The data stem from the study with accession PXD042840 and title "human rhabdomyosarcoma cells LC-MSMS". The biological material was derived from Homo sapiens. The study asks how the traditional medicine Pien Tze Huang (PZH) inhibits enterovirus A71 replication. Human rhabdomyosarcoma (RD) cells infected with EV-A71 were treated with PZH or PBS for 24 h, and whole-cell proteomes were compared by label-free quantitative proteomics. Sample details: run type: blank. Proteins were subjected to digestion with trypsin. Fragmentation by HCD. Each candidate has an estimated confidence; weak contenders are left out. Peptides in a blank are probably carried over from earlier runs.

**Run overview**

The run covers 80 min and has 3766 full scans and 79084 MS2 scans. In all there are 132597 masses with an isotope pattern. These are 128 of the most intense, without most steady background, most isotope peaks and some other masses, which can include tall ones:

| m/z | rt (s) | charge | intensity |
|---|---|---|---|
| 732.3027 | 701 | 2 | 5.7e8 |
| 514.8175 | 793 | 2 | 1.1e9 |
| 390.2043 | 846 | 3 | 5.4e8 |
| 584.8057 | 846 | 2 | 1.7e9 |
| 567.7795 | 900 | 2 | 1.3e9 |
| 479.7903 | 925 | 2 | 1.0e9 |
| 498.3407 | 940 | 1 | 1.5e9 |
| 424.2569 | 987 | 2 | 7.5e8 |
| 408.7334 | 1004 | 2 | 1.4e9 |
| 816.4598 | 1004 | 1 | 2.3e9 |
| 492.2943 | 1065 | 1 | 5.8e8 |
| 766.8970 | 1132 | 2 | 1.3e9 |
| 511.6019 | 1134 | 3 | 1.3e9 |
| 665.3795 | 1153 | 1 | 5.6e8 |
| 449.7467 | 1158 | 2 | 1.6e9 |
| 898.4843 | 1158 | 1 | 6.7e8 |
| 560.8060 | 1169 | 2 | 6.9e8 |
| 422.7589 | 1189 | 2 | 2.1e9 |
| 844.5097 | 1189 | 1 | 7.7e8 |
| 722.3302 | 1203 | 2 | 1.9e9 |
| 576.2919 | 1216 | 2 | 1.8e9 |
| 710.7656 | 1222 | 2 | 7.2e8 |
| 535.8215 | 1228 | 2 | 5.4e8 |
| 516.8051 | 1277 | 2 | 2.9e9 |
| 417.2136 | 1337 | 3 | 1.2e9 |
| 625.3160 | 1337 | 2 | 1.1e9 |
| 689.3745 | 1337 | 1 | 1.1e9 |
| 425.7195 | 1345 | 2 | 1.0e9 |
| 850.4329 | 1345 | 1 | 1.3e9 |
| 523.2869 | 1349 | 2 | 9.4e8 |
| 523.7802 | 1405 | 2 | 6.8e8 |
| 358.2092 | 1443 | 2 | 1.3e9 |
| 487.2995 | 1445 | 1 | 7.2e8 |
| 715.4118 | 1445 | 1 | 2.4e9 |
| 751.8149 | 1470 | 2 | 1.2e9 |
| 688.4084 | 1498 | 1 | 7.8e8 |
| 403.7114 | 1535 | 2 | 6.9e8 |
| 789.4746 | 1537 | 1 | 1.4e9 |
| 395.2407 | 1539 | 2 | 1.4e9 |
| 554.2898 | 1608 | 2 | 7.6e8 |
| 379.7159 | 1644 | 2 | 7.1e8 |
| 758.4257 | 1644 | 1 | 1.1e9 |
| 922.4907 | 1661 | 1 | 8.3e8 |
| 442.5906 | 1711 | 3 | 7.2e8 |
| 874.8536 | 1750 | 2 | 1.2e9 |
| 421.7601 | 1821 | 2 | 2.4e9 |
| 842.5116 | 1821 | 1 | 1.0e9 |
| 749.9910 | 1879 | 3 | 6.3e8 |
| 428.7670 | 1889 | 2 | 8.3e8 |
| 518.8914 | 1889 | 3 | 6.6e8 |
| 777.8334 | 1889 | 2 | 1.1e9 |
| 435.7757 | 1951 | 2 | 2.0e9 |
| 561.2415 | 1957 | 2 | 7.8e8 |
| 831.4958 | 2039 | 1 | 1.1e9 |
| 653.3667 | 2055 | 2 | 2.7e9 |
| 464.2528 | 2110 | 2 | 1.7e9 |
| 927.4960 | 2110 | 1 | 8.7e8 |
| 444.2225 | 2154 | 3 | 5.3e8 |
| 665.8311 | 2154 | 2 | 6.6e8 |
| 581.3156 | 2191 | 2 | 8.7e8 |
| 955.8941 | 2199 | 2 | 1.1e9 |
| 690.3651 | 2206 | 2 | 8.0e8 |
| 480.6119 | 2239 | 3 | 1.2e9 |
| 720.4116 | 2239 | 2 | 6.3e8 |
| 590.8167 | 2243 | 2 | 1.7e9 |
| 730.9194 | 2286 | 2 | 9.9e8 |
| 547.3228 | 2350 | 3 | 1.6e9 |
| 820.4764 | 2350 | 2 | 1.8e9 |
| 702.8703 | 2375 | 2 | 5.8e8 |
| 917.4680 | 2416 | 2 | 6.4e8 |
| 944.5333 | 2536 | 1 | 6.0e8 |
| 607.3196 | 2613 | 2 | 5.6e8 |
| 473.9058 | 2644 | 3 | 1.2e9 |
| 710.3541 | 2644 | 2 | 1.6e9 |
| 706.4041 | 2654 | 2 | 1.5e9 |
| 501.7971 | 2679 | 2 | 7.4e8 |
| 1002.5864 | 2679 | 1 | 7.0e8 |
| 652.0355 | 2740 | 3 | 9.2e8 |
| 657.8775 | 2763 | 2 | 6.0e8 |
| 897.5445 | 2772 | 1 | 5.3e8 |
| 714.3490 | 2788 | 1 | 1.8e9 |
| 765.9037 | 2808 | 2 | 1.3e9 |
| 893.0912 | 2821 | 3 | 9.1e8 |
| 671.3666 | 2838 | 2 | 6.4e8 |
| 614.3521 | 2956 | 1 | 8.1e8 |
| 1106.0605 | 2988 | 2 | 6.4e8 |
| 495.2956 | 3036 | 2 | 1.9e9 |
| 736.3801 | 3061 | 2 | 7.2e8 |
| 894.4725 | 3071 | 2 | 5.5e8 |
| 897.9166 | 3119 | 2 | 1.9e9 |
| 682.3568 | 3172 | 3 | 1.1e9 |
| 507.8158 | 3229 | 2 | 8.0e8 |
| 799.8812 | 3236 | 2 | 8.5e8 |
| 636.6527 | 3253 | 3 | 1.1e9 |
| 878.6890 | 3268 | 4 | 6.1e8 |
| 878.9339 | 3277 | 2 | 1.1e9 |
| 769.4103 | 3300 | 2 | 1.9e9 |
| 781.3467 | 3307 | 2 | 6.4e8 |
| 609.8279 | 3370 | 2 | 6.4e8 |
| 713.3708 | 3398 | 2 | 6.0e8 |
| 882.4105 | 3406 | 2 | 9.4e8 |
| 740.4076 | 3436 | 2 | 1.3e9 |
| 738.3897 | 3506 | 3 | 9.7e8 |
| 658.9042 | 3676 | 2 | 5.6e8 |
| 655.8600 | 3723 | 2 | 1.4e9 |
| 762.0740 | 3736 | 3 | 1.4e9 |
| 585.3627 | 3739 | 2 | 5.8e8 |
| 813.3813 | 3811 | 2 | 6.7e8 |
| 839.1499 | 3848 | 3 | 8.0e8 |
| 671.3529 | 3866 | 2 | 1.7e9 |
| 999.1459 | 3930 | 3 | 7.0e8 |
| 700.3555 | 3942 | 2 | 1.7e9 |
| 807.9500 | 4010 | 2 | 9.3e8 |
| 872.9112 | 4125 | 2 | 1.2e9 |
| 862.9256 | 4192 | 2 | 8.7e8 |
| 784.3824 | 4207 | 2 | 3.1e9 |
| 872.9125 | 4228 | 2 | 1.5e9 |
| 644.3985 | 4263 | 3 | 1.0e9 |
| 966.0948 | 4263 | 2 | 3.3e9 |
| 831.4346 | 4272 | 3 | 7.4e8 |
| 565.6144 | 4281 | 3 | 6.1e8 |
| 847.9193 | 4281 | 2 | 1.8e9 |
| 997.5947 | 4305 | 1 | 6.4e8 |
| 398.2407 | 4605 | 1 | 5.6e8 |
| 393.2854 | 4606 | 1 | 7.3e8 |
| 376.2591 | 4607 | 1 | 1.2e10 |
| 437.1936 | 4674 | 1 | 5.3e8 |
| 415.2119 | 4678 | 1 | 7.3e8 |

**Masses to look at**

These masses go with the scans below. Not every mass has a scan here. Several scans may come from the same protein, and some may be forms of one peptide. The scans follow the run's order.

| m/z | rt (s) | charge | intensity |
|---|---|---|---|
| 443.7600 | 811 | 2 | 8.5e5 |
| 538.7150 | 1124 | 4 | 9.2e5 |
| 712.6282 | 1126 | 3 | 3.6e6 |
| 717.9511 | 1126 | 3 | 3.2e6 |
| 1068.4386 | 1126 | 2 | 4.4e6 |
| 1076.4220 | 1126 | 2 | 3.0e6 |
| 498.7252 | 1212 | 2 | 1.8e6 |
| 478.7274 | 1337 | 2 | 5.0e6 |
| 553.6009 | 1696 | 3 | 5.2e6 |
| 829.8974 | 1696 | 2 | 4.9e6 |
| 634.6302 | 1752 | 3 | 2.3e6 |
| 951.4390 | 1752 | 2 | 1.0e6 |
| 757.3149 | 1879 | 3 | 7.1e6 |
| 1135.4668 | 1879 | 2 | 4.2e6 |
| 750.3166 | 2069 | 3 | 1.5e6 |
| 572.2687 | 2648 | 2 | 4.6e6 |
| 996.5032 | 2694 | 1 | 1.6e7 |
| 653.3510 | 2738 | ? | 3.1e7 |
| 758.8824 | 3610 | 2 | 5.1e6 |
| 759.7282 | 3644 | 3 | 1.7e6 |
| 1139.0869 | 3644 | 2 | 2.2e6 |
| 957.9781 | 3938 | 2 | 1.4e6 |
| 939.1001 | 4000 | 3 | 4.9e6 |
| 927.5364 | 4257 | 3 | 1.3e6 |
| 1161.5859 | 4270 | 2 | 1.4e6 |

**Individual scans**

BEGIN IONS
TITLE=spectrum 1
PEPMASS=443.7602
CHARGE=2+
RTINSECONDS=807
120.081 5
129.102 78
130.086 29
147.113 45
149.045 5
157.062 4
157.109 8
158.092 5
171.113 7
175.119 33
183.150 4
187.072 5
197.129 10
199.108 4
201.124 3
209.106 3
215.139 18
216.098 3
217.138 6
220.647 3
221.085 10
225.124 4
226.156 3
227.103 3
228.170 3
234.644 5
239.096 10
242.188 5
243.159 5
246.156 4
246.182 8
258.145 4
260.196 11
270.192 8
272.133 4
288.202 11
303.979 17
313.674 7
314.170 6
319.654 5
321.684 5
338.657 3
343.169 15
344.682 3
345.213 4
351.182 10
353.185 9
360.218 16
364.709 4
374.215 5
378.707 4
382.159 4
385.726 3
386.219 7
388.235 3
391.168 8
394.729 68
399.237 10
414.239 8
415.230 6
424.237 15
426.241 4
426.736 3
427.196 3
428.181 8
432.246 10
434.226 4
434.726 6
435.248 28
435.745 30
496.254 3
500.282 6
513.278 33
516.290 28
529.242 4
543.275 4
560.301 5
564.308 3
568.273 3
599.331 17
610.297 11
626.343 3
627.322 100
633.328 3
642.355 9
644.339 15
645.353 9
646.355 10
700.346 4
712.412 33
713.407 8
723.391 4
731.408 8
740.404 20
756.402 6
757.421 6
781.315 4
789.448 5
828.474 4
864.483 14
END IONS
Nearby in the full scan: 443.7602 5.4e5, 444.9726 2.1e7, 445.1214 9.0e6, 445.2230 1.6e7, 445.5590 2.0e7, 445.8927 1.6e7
Peptide matches:
  RLNENLK (likely)
Fragment assignments: 147.113 y(1), 260.196 y(2), 270.192 b(2), 513.278 b(4), 627.322 b(5), 740.404 b(6), 129.102 y(1)-H2O, 130.086 y(1)-NH3, 242.188 y(2)-H2O, 496.254 b(4)-NH3, 610.297 b(5)-NH3, 712.412 a(6), 435.248 p-NH3^2

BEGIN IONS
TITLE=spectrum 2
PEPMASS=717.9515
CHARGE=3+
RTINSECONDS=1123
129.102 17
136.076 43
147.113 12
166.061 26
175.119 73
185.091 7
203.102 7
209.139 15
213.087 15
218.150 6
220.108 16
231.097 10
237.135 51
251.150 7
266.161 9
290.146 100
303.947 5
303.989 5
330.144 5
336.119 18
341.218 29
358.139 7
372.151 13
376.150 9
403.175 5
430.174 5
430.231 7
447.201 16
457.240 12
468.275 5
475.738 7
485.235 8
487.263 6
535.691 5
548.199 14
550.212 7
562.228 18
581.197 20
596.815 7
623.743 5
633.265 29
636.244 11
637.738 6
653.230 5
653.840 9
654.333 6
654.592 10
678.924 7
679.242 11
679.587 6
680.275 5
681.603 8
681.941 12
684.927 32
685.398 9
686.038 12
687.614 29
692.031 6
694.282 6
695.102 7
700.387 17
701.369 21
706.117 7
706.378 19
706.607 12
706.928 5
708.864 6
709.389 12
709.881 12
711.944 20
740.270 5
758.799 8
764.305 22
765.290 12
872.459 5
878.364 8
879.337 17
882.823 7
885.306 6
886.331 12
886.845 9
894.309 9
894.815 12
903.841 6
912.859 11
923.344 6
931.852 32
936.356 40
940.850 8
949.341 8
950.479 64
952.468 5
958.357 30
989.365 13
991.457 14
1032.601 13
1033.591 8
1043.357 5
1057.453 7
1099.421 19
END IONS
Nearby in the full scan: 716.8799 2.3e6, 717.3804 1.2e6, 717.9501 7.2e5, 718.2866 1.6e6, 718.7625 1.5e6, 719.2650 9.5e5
Peptide matches:
  VHKEC(cam)C(cam)HGDLLEC(cam)ADDR, carrying a calcium ion in place of two protons (+37.947 Da) at an undetermined site (probable)
Fragment assignments: 175.119 y(1), 290.146 y(2), 636.244 y(5), 765.290 y(6), 878.364 y(7), 991.457 y(8), 894.309 y(14)^2, 958.357 y(15)^2, 684.927 y(16)^3, 237.135 b(2), 581.197 b(9)^2, 637.738 b(10)^2, 694.282 b(11)^2, 758.799 b(12)^2, 931.852 b(15)^2, 989.365 b(16)^2, 885.306 y(14)-H2O^2, 949.341 y(15)-H2O^2, 923.344 b(15)-NH3^2, 209.139 a(2), 711.944 p-H2O^3, 894.815 y(14)^2 isotope

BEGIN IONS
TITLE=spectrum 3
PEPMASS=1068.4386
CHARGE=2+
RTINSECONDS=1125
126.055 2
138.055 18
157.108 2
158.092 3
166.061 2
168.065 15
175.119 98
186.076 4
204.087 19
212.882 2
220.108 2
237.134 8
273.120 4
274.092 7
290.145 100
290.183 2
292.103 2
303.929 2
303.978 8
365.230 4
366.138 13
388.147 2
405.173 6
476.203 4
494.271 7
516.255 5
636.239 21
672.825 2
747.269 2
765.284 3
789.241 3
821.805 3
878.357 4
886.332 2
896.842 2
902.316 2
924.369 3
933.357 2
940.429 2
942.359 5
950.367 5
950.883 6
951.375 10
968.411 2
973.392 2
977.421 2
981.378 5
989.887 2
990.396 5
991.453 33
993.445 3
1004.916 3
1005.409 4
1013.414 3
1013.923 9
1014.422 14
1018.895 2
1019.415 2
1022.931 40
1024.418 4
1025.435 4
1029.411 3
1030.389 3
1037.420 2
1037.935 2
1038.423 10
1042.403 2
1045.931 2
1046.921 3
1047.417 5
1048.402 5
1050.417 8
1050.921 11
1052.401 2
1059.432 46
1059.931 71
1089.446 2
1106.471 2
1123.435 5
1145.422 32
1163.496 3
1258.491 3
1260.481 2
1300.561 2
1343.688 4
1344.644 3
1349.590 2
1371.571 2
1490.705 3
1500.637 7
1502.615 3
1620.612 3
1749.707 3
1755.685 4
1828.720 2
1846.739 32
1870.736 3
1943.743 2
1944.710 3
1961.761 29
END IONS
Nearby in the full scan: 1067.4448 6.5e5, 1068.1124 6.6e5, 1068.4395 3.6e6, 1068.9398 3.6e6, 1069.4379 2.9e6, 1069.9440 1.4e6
Compared with scan 2, this peptide measures about 15.97 Da lighter. Shared peaks include that scan's b(2), y(1), y(2), y(5), y(6), y(7) and y(8). Moved by the same mass, divided by the ion's charge: that scan's b(16)^2 to 981.378, y(14)^2 to 886.332, y(15)^2 to 950.367.
Peptide matches:
  VHKEC(cam)C(cam)HGDLLEC(cam)ADDR plus a sodium ion in place of a proton (+21.982 Da), site not determined (probable)
Fragment assignments: 175.119 y(1), 290.145 y(2), 405.173 y(3), 476.203 y(4), 636.239 y(5), 765.284 y(6), 878.357 y(7), 991.453 y(8), 1106.471 y(9), 1163.496 y(10), 1300.561 y(11), 1620.612 y(13), 886.332 y(14)^2, 950.367 y(15)^2, 1018.895 y(16)^2, 237.134 b(2), 365.230 b(3), 516.255 b(4), 973.392 b(7), 1030.389 b(8), 1145.422 b(9), 1258.491 b(10), 1371.571 b(11), 1500.637 b(12), 1846.739 b(15), 1961.761 b(16), 981.378 b(16)^2, 157.108 y(1)-H2O, 158.092 y(1)-NH3, 273.120 y(2)-NH3, 388.147 y(3)-NH3, 747.269 y(6)-H2O, 1089.446 y(9)-NH3, 1828.720 b(15)-H2O, 1943.743 b(16)-H2O, 1944.710 b(16)-NH3, 1059.432 p-H2O^2, 1059.931 p-NH3^2

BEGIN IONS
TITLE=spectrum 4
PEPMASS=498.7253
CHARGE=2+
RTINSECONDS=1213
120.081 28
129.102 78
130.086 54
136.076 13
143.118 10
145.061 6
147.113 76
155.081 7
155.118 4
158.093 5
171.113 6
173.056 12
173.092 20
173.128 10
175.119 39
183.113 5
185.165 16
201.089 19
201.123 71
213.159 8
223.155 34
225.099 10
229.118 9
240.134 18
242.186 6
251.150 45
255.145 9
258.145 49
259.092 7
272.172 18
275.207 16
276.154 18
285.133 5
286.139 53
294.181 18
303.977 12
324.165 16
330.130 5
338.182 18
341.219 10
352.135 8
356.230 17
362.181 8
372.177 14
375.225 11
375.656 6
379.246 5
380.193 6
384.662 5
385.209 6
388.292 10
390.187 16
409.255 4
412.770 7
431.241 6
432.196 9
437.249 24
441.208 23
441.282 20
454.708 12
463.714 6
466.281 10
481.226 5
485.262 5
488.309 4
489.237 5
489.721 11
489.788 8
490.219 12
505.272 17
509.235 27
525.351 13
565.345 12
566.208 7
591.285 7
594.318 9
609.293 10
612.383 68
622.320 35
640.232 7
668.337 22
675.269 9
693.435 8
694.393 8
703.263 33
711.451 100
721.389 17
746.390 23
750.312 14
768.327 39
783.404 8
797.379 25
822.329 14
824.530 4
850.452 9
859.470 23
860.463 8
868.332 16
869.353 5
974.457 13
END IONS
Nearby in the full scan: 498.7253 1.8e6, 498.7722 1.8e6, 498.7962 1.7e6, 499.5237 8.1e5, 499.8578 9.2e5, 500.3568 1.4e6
Peptide matches:
  DLGEEHFK + a sodium ion in place of a proton (+21.982 Da) (site open) (probable)
Fragment assignments: 147.113 y(1), 294.181 y(2), 431.241 y(3), 768.327 y(6), 384.662 y(6)^2, 441.208 y(7)^2, 229.118 b(2), 286.139 b(3), 566.208 b(5), 703.263 b(6), 352.135 b(6)^2, 129.102 y(1)-H2O, 130.086 y(1)-NH3, 750.312 y(6)-H2O, 375.656 y(6)-H2O^2, 201.123 a(2), 258.145 a(3), 675.269 a(6), 489.721 p-H2O^2, 120.081 immonium F, 490.219 p-H2O^2 isotope

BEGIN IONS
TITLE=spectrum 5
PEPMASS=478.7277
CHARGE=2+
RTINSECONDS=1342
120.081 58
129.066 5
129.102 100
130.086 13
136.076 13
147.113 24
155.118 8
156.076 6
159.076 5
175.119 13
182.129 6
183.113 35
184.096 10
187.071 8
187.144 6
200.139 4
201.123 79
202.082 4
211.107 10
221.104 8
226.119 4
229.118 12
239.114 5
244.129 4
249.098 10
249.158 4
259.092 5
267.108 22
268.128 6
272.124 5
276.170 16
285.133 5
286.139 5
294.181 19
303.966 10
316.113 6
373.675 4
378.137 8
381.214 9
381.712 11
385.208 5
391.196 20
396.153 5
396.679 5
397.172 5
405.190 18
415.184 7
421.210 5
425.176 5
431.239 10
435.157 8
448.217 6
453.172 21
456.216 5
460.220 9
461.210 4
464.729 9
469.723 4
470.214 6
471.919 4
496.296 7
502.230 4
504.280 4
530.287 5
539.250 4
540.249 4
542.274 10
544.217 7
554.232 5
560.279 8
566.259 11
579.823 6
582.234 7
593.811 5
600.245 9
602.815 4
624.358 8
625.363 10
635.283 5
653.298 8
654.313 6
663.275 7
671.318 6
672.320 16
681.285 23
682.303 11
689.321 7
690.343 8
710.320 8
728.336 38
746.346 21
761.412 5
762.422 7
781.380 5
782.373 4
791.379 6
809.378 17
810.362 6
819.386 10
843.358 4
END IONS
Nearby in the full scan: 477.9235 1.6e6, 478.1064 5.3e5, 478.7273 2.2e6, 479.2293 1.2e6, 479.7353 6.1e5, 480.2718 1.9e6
Peptide matches:
  DLGE(-h2o)EHFK (possible)
  DLGEE(-h2o)HFK (unlikely)
  D(-h2o)LGEEHFK (unlikely)
The fragments leave the site open.
Fragment assignments (first sequence): 147.113 y(1), 294.181 y(2), 431.239 y(3), 560.279 y(4), 671.318 y(5), 728.336 y(6), 421.210 y(7)^2, 229.118 b(2), 286.139 b(3), 397.172 b(4), 663.275 b(6), 129.102 y(1)-H2O, 130.086 y(1)-NH3, 276.170 y(2)-H2O, 542.274 y(4)-H2O, 653.298 y(5)-H2O, 710.320 y(6)-H2O, 211.107 b(2)-H2O, 268.128 b(3)-H2O, 201.123 a(2), 469.723 p-H2O^2, 470.214 p-NH3^2, 378.137 internal E(-h2o)EH, 120.081 immonium F

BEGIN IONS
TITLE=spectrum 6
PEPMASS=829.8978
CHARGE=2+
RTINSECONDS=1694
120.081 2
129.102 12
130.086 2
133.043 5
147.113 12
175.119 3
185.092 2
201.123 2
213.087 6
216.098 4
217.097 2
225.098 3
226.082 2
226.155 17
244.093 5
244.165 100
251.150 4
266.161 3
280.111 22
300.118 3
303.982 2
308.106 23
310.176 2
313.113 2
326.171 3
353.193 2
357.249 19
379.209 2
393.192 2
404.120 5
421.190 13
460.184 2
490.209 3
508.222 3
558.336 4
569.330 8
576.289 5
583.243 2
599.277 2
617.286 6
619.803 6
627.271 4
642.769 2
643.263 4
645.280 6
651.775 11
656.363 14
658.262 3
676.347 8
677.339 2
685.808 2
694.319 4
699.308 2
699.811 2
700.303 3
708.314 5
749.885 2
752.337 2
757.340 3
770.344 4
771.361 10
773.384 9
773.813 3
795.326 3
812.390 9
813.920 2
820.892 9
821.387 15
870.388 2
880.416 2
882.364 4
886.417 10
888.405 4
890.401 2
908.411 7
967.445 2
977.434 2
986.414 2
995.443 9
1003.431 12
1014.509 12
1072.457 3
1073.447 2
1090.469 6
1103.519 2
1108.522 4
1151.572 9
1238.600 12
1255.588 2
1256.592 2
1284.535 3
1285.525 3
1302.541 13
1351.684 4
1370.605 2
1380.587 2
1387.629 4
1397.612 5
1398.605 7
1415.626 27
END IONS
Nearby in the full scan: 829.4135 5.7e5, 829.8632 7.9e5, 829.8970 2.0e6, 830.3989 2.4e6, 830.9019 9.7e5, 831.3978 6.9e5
Peptide matches:
  C(cam)FLSHKDDSPDLPK (confident)
Fragment assignments: 147.113 y(1), 244.165 y(2), 357.249 y(3), 569.330 y(5), 656.363 y(6), 886.417 y(8), 1014.509 y(9), 1151.572 y(10), 576.289 y(10)^2, 1238.600 y(11), 619.803 y(11)^2, 1351.684 y(12), 676.347 y(12)^2, 749.885 y(13)^2, 308.106 b(2), 421.190 b(3), 508.222 b(4), 645.280 b(5), 773.384 b(6), 888.405 b(7), 1003.431 b(8), 1090.469 b(9), 1302.541 b(11), 651.775 b(11)^2, 1415.626 b(12), 708.314 b(12)^2, 129.102 y(1)-H2O, 130.086 y(1)-NH3, 226.155 y(2)-H2O, 490.209 b(4)-H2O, 627.271 b(5)-H2O, 870.388 b(7)-H2O, 986.414 b(8)-NH3, 1072.457 b(9)-H2O, 1073.447 b(9)-NH3, 1284.535 b(11)-H2O, 1285.525 b(11)-NH3, 642.769 b(11)-H2O^2, 643.263 b(11)-NH3^2, 1397.612 b(12)-H2O, 1398.605 b(12)-NH3, 699.308 b(12)-H2O^2, 699.811 b(12)-NH3^2, 133.043 a(1), 280.111 a(2), 393.192 a(3), 617.286 a(5), 1387.629 a(12), 820.892 p-H2O^2, 821.387 p-NH3^2, 185.092 internal SP, 201.123 internal LS, 213.087 internal PD, 225.098 internal SH, 266.161 internal HK, 300.118 internal DSP, 326.171 internal PDL, 353.193 internal SHK, 120.081 immonium F

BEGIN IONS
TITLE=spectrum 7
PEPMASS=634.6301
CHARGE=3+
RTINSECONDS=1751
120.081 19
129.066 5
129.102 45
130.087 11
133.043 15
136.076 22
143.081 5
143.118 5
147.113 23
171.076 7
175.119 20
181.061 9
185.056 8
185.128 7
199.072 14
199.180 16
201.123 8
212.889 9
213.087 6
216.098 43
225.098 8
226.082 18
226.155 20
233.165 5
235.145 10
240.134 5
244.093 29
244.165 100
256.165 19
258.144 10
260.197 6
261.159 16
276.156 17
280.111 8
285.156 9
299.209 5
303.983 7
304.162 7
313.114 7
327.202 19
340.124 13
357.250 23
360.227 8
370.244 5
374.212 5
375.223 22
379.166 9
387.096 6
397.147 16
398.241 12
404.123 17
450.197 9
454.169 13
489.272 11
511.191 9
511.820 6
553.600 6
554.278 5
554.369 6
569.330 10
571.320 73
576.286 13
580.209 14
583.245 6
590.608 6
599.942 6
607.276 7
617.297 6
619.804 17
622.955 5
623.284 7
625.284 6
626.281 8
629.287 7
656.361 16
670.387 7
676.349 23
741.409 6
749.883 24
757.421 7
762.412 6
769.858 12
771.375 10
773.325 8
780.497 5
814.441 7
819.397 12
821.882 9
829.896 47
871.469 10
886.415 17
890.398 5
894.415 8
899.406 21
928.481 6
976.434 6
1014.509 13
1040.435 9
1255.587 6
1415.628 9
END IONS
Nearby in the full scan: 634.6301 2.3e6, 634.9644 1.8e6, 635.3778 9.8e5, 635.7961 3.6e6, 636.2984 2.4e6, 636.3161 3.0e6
Compared with scan 6, this peptide measures about 243.09 Da heavier. Recurring here: that scan's y(5), y(6), y(8), y(9), y(10)^2, y(11)^2, y(12)^2 and y(13)^2. Shifted by that mass, divided by the ion's charge: that scan's b(11)^2 to 773.325 (b(13)^2 here).
Peptide matches:
  NEC(cam)FLSHKDDSPDLPK (confident)
Fragment assignments: 147.113 y(1), 244.165 y(2), 357.250 y(3), 569.330 y(5), 656.361 y(6), 886.415 y(8), 1014.509 y(9), 576.286 y(10)^2, 619.804 y(11)^2, 676.349 y(12)^2, 749.883 y(13)^2, 829.896 y(14)^2, 553.600 y(14)^3, 894.415 y(15)^2, 244.093 b(2), 404.123 b(3), 773.325 b(13)^2, 129.102 y(1)-H2O, 130.087 y(1)-NH3, 226.155 y(2)-H2O, 226.082 b(2)-H2O, 387.096 b(3)-NH3, 216.098 a(2), 120.081 immonium F, 133.043 immonium C(cam)

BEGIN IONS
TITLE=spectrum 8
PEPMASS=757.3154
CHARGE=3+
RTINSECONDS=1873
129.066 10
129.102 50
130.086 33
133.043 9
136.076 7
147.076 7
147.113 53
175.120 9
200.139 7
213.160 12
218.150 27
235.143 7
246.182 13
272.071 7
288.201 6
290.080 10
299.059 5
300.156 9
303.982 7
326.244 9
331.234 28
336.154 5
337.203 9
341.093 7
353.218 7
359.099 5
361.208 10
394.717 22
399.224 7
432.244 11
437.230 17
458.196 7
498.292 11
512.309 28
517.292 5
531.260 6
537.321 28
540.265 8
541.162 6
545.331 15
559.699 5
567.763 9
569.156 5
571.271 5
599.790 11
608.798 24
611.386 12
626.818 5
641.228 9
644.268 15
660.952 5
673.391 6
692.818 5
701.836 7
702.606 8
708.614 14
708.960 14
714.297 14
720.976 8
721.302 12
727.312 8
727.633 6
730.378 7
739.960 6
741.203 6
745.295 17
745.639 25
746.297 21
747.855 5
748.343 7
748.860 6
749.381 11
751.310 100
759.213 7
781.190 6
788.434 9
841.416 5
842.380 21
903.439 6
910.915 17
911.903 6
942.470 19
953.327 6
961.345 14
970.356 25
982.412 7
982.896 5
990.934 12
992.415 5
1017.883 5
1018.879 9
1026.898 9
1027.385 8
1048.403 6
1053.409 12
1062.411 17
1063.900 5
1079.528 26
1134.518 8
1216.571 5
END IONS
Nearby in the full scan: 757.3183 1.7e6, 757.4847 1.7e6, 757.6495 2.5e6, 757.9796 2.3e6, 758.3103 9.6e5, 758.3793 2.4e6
Peptide matches:
  EC(cam)C(cam)HGDLLEC(cam)ADDRADLAK and a sodium ion in place of a proton (+21.982 Da), position not fixed by the fragments (probable)
Fragment assignments: 147.113 y(1), 218.150 y(2), 331.234 y(3), 517.292 y(5), 673.391 y(6), 337.203 y(6)^2, 788.434 y(7), 394.717 y(7)^2, 1134.518 y(10), 567.763 y(10)^2, 842.380 y(15)^2, 910.915 y(16)^2, 990.934 y(17)^2, 660.952 y(17)^3, 714.297 y(18)^3, 290.080 b(2), 759.213 b(6), 970.356 b(16)^2, 1026.898 b(17)^2, 1062.411 b(18)^2, 129.102 y(1)-H2O, 130.086 y(1)-NH3, 200.139 y(2)-H2O, 747.855 y(13)-NH3^2, 982.412 y(17)-NH3^2, 272.071 b(2)-H2O, 569.156 b(4)-H2O, 741.203 b(6)-H2O, 559.699 b(9)-H2O^2, 961.345 b(16)-H2O^2, 1017.883 b(17)-H2O^2, 1053.409 b(18)-H2O^2, 751.310 p-H2O^3, 300.156 internal ADL, 399.224 internal GDLL, 458.196 internal ADDR, 133.043 immonium C(cam)

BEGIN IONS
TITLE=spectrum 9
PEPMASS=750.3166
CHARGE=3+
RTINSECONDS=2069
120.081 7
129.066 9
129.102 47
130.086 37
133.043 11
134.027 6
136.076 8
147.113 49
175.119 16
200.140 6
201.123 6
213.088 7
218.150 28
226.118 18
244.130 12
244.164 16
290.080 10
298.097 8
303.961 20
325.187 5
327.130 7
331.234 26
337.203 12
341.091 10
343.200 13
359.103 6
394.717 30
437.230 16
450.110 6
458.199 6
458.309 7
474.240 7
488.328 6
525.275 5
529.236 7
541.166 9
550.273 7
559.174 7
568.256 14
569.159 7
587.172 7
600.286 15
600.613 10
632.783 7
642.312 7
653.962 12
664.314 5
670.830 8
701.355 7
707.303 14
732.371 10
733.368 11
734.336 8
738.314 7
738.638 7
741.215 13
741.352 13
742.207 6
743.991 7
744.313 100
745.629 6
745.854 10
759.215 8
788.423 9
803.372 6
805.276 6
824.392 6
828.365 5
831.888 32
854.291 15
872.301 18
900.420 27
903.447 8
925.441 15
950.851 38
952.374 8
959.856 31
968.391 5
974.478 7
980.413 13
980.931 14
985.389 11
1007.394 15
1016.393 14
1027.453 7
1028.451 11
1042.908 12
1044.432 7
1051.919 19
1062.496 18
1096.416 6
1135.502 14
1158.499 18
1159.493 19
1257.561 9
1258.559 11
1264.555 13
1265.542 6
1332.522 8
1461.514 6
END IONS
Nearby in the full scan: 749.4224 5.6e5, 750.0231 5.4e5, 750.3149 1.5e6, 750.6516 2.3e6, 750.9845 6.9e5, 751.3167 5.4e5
Peptide matches: no peptide assigned

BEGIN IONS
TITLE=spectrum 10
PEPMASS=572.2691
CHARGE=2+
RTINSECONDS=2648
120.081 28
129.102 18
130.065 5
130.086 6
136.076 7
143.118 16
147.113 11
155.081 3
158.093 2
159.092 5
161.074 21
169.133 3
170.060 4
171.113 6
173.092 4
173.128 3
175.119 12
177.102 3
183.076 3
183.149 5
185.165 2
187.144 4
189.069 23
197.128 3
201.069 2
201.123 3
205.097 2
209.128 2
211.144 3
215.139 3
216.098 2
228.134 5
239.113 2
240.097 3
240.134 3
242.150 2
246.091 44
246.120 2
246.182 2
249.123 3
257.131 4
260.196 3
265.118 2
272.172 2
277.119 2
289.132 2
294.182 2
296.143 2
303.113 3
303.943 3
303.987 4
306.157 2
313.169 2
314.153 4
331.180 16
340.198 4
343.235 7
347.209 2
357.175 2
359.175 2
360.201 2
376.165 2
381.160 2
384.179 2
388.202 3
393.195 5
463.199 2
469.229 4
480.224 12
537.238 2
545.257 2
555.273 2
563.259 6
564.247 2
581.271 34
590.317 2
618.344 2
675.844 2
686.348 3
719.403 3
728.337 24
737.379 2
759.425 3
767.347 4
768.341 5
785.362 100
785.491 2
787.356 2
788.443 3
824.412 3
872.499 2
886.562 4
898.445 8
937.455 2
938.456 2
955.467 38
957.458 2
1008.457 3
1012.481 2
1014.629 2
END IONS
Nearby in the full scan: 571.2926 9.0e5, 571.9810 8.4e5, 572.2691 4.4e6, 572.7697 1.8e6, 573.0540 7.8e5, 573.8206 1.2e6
Peptide matches:
  GMGLGFTSSMR (confident)
Fragment assignments: 175.119 y(1), 306.157 y(2), 393.195 y(3), 480.224 y(4), 581.271 y(5), 728.337 y(6), 785.362 y(7), 898.445 y(8), 955.467 y(9), 189.069 b(2), 246.091 b(3), 359.175 b(4), 158.093 y(1)-NH3, 289.132 y(2)-NH3, 376.165 y(3)-NH3, 463.199 y(4)-NH3, 564.247 y(5)-NH3, 767.347 y(7)-H2O, 768.341 y(7)-NH3, 384.179 y(7)-H2O^2, 937.455 y(9)-H2O, 469.229 y(9)-H2O^2, 545.257 b(6)-H2O, 161.074 a(2), 331.180 a(4), 143.118 internal GL-CO, 171.113 internal GL, 177.102 internal GF-CO, 205.097 internal GF, 228.134 internal GLG, 249.123 internal FT, 120.081 immonium F, 938.456 y(9)-H2O isotope

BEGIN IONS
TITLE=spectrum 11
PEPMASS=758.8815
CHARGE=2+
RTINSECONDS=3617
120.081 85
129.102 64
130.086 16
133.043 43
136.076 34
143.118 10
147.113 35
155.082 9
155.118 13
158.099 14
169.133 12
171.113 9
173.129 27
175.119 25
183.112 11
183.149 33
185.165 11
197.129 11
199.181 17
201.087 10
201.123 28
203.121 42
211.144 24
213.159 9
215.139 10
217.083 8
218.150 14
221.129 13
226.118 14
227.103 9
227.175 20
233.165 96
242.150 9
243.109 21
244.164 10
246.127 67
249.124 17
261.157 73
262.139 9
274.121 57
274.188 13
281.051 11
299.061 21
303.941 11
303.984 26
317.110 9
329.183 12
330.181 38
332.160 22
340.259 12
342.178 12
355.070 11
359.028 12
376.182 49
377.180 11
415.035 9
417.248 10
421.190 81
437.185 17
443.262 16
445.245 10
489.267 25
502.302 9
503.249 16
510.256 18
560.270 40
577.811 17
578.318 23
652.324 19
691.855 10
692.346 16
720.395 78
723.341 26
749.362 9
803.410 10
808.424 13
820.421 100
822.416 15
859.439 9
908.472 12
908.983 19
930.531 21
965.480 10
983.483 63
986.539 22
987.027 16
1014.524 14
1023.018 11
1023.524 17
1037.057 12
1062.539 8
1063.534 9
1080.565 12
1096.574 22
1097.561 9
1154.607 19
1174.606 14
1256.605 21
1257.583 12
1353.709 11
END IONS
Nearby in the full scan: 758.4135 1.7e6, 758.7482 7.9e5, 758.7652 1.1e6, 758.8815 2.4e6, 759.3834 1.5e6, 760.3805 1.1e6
Peptide matches:
  FIC(cam)IYPAYLNN(deam)K (probable)
Fragment assignments: 147.113 y(1), 262.139 y(2), 376.182 y(3), 489.267 y(4), 652.324 y(5), 820.421 y(7), 983.483 y(8), 1096.574 y(9), 1256.605 y(10), 261.157 b(2), 421.190 b(3), 129.102 y(1)-H2O, 130.086 y(1)-NH3, 233.165 a(2), 332.160 internal YPA, 437.185 internal C(cam)IY, 445.245 internal IYPA, 120.081 immonium F, 133.043 immonium C(cam), 136.076 immonium Y

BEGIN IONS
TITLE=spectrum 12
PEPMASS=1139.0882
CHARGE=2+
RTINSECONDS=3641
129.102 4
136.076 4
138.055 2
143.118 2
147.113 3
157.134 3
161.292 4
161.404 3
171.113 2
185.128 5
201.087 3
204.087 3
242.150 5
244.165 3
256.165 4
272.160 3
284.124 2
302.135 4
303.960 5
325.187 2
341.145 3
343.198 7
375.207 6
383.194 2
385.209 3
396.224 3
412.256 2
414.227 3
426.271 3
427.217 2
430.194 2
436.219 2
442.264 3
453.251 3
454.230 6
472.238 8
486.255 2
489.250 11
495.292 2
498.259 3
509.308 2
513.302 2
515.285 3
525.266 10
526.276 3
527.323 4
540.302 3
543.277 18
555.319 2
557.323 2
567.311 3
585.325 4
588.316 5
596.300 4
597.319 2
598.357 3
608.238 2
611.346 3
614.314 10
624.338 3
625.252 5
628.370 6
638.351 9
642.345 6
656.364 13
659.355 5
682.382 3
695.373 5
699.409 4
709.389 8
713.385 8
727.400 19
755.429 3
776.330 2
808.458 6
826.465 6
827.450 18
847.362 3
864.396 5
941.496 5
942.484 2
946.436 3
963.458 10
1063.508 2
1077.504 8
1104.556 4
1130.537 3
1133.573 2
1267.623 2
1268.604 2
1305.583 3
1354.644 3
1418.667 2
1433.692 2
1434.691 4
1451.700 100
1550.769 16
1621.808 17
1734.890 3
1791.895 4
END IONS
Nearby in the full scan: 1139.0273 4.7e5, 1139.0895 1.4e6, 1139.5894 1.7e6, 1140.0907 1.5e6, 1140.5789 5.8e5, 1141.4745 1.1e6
Peptide matches:
  ALAETGIAVPSYYNPAAVNPMK (confident)
Fragment assignments: 147.113 y(1), 375.207 y(3), 489.250 y(4), 588.316 y(5), 659.355 y(6), 827.450 y(8), 941.496 y(9), 1104.556 y(10), 1267.623 y(11), 1354.644 y(12), 1451.700 y(13), 1550.769 y(14), 1621.808 y(15), 1734.890 y(16), 1791.895 y(17), 185.128 b(2), 256.165 b(3), 385.209 b(4), 486.255 b(5), 543.277 b(6), 656.364 b(7), 727.400 b(8), 826.465 b(9), 129.102 y(1)-H2O, 525.266 b(6)-H2O, 638.351 b(7)-H2O, 709.389 b(8)-H2O, 808.458 b(9)-H2O, 1433.692 b(14)-NH3, 157.134 a(2), 515.285 a(6), 628.370 a(7), 699.409 a(8), 143.118 internal GI-CO, 171.113 internal GI, 201.087 internal AE, 242.150 internal GIA, 272.160 internal TGI, 284.124 internal AET-H2O, 302.135 internal AET, 343.198 internal TGIA, 136.076 immonium Y

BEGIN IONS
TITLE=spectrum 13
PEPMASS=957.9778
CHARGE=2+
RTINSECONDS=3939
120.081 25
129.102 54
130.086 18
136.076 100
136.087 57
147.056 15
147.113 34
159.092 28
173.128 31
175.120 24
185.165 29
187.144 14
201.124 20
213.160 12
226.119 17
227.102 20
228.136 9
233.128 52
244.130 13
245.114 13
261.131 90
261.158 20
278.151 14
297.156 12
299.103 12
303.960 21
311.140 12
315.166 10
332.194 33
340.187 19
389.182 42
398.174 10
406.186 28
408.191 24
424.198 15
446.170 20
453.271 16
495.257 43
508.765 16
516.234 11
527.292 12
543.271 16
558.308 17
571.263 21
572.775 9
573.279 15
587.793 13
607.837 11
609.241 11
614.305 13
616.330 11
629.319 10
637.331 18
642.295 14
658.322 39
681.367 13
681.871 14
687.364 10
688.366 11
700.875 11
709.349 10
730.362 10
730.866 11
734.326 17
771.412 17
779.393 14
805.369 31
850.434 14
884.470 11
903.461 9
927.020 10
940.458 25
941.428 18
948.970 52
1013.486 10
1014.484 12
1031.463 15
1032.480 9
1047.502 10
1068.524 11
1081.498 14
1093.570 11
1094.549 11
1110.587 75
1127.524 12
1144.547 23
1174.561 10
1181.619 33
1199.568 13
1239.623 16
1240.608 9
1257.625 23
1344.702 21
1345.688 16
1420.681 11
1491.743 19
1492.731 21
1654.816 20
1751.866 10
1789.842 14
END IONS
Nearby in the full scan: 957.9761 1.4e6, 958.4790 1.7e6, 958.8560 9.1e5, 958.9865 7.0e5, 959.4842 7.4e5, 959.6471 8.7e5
Peptide matches: not identified

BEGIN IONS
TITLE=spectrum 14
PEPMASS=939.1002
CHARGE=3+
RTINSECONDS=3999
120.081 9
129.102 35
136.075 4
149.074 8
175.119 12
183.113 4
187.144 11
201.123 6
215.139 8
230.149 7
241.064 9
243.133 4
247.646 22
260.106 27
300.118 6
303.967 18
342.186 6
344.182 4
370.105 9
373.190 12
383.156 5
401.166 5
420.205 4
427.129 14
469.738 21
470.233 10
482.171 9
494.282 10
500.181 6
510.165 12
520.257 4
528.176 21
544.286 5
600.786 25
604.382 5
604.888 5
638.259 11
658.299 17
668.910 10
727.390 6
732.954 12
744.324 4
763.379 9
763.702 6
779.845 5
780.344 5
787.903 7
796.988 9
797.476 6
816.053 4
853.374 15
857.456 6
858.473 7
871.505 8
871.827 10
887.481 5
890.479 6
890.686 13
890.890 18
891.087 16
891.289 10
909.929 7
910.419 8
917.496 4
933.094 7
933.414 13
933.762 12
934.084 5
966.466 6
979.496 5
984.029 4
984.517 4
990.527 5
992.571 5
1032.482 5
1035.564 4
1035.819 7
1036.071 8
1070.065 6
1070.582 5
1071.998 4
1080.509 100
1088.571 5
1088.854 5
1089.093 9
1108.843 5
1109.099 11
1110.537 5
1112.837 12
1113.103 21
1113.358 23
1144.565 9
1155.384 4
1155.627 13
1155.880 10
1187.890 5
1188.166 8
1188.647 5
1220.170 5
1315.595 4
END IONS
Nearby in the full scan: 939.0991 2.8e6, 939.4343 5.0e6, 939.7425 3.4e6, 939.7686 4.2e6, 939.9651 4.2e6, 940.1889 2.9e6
Peptide matches:
  C(pyrocam)PEGTKPMLIFAGDDFDVTEDYRR (likely)
Fragment assignments: 175.119 y(1), 494.282 y(3), 247.646 y(3)^2, 420.205 y(6)^2, 469.738 y(7)^2, 600.786 y(9)^2, 1315.595 y(10), 658.299 y(10)^2, 744.324 y(12)^2, 779.845 y(13)^2, 853.374 y(14)^2, 909.929 y(15)^2, 966.466 y(16)^2, 1080.509 y(18)^2, 1144.565 y(19)^2, 241.064 b(2), 370.105 b(3), 427.129 b(4), 528.176 b(5), 1110.537 b(10), 1071.998 y(18)-NH3^2, 510.165 b(5)-H2O, 638.259 b(6)-H2O, 500.181 a(5), 933.094 p-H2O^3, 933.414 p-NH3^3, 342.186 internal PML, 120.081 immonium F, 136.075 immonium Y, 780.344 y(13)^2 isotope

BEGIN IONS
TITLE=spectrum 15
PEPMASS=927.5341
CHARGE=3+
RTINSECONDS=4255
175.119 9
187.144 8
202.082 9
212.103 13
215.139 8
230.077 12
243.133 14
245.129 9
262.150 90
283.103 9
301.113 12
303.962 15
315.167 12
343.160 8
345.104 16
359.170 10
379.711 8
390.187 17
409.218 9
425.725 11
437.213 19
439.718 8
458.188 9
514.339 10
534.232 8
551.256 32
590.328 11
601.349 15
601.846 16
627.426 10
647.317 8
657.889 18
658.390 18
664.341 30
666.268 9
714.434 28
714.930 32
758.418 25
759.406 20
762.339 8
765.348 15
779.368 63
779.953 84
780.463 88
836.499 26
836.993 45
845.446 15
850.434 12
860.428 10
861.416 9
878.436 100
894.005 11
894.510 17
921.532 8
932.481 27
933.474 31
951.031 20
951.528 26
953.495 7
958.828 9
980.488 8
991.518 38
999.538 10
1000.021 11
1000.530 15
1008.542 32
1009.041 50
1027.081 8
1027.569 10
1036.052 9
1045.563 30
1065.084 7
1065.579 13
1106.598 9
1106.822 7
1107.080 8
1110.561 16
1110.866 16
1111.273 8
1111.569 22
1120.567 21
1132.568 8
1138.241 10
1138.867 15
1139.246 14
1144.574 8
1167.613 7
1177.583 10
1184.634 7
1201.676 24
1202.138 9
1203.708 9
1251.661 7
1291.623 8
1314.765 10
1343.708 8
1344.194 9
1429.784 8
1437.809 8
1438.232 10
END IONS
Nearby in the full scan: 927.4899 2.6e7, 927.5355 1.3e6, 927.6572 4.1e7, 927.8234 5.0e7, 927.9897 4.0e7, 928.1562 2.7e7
Peptide matches: no confident match

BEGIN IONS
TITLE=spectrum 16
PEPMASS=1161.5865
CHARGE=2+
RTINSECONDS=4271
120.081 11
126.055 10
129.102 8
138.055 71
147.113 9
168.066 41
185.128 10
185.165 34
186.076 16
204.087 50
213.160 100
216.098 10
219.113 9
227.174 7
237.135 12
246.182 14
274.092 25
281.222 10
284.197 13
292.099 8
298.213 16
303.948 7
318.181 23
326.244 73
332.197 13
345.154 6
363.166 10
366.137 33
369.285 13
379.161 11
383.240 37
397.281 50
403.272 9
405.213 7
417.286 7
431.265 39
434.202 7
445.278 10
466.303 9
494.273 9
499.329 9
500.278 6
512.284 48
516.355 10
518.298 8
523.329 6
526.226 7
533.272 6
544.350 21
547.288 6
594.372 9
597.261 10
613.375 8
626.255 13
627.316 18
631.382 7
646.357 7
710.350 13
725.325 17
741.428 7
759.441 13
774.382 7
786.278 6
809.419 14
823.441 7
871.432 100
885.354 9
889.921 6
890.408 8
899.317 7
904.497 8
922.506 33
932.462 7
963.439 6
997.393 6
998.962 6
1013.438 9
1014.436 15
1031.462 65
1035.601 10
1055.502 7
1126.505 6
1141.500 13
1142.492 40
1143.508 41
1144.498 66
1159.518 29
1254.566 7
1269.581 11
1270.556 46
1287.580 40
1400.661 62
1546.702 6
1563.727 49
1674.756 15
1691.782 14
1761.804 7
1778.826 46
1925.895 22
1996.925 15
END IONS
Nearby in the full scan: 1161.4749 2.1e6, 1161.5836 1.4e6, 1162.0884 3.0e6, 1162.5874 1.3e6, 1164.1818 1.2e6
Peptide matches:
  VLIAFSQYLQQC(cam)PFDEHVK (confident)
Fragment assignments: 147.113 y(1), 246.182 y(2), 383.240 y(3), 512.284 y(4), 627.316 y(5), 774.382 y(6), 871.432 y(7), 1031.462 y(8), 1159.518 y(9), 1287.580 y(10), 1400.661 y(11), 1563.727 y(12), 1691.782 y(13), 1778.826 y(14), 889.921 y(14)^2, 1925.895 y(15), 963.439 y(15)^2, 1996.925 y(16), 998.962 y(16)^2, 1055.502 y(17)^2, 213.160 b(2), 326.244 b(3), 397.281 b(4), 544.350 b(5), 631.382 b(6), 759.441 b(7), 922.506 b(8), 1035.601 b(9), 129.102 y(1)-H2O, 494.273 y(4)-H2O, 1014.436 y(8)-NH3, 1141.500 y(9)-H2O, 1142.492 y(9)-NH3, 1269.581 y(10)-H2O, 1270.556 y(10)-NH3, 1546.702 y(12)-NH3, 1674.756 y(13)-NH3, 1761.804 y(14)-NH3, 613.375 b(6)-H2O, 741.428 b(7)-H2O, 904.497 b(8)-H2O, 185.165 a(2), 369.285 a(4), 516.355 a(5), 185.128 internal IA, 216.098 internal SQ, 219.113 internal AF, 227.174 internal LI, 237.135 internal HV, 298.213 internal LIA, 332.197 internal IAF, 345.154 internal FSQ-H2O, 363.166 internal FSQ, 379.161 internal SQY, 405.213 internal QYL, 434.202 internal AFSQ, 533.272 internal QYLQ, 626.255 internal PFDEH, 725.325 internal PFDEHV, 120.081 immonium F

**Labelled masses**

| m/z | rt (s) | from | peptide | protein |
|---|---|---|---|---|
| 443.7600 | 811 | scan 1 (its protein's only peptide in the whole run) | RLNENLK (uncertain) | NEK1, if the peptide is right (rests on one peptide) |
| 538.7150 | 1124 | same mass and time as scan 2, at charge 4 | VHKEC(cam)C(cam)HGDLLEC(cam)ADDR with a calcium ion in place of two protons (+37.947 Da); the site is not settled | ALB of Bos taurus, a contaminant |
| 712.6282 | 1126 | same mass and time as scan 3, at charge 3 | VHKEC(cam)C(cam)HGDLLEC(cam)ADDR, carrying a sodium ion in place of a proton (+21.982 Da) at an undetermined site | ALB of Bos taurus, a contaminant |
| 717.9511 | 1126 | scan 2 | VHKEC(cam)C(cam)HGDLLEC(cam)ADDR, carrying a calcium ion in place of two protons (+37.947 Da) at an undetermined site | ALB of Bos taurus, a contaminant |
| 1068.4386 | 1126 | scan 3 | VHKEC(cam)C(cam)HGDLLEC(cam)ADDR with a sodium ion in place of a proton (+21.982 Da) (unlocalised) | ALB of Bos taurus, a contaminant |
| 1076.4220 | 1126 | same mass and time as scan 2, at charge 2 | VHKEC(cam)C(cam)HGDLLEC(cam)ADDR with a calcium ion in place of two protons (+37.947 Da); the site is not settled | ALB of Bos taurus, a contaminant |
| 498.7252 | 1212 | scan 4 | DLGEEHFK + a sodium ion in place of a proton (+21.982 Da) (site open) | ALB of Bos taurus, a contaminant |
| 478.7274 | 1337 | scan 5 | DLGE(-h2o)EHFK (site uncertain) | ALB of Bos taurus, a contaminant |
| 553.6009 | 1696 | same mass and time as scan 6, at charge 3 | C(cam)FLSHKDDSPDLPK | ALB of Bos taurus, a contaminant |
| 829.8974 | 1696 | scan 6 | C(cam)FLSHKDDSPDLPK | ALB of Bos taurus, a contaminant |
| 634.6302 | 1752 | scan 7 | NEC(cam)FLSHKDDSPDLPK | ALB of Bos taurus, a contaminant |
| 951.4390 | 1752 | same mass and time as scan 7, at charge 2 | NEC(cam)FLSHKDDSPDLPK | ALB of Bos taurus, a contaminant |
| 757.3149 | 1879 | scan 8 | EC(cam)C(cam)HGDLLEC(cam)ADDRADLAK plus a sodium ion in place of a proton (+21.982 Da), site not determined | ALB of Bos taurus, a contaminant |
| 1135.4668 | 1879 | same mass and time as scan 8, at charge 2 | EC(cam)C(cam)HGDLLEC(cam)ADDRADLAK + a sodium ion in place of a proton (+21.982 Da) (site open) | ALB of Bos taurus, a contaminant |
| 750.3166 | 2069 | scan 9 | unassigned | - |
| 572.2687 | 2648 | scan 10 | GMGLGFTSSMR | RSRC2 |
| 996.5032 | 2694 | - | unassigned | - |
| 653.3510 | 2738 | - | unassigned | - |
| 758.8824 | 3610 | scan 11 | FIC(cam)IYPAYLNN(deam)K | SRP19 |
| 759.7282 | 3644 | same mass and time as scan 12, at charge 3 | ALAETGIAVPSYYNPAAVNPMK | RSRC2 |
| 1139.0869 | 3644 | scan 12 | ALAETGIAVPSYYNPAAVNPMK | RSRC2 |
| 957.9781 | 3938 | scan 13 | unassigned | - |
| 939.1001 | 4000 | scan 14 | C(pyrocam)PEGTKPMLIFAGDDFDVTEDYRR (uncertain) | RPF2, if the peptide is right |
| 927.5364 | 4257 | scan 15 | unassigned | - |
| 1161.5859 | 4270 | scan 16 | VLIAFSQYLQQC(cam)PFDEHVK | ALB of Bos taurus, a contaminant |

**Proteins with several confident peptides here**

- Scans 2, 3, 4, 5, 6, 7, 8 and 16: 6 peptides of Albumin (ALB, P02769, Bos taurus), a common contaminant. These scans cover residues 37-44, 47-65, 123-138 and 264-285 of its 607 residues.
- Scans 10 and 12: 2 peptides of Arginine/serine-rich coiled-coil protein 2 (RSRC2, Q7L4I2). These scans cover residues 306-327 and 419-429 of its 434 residues.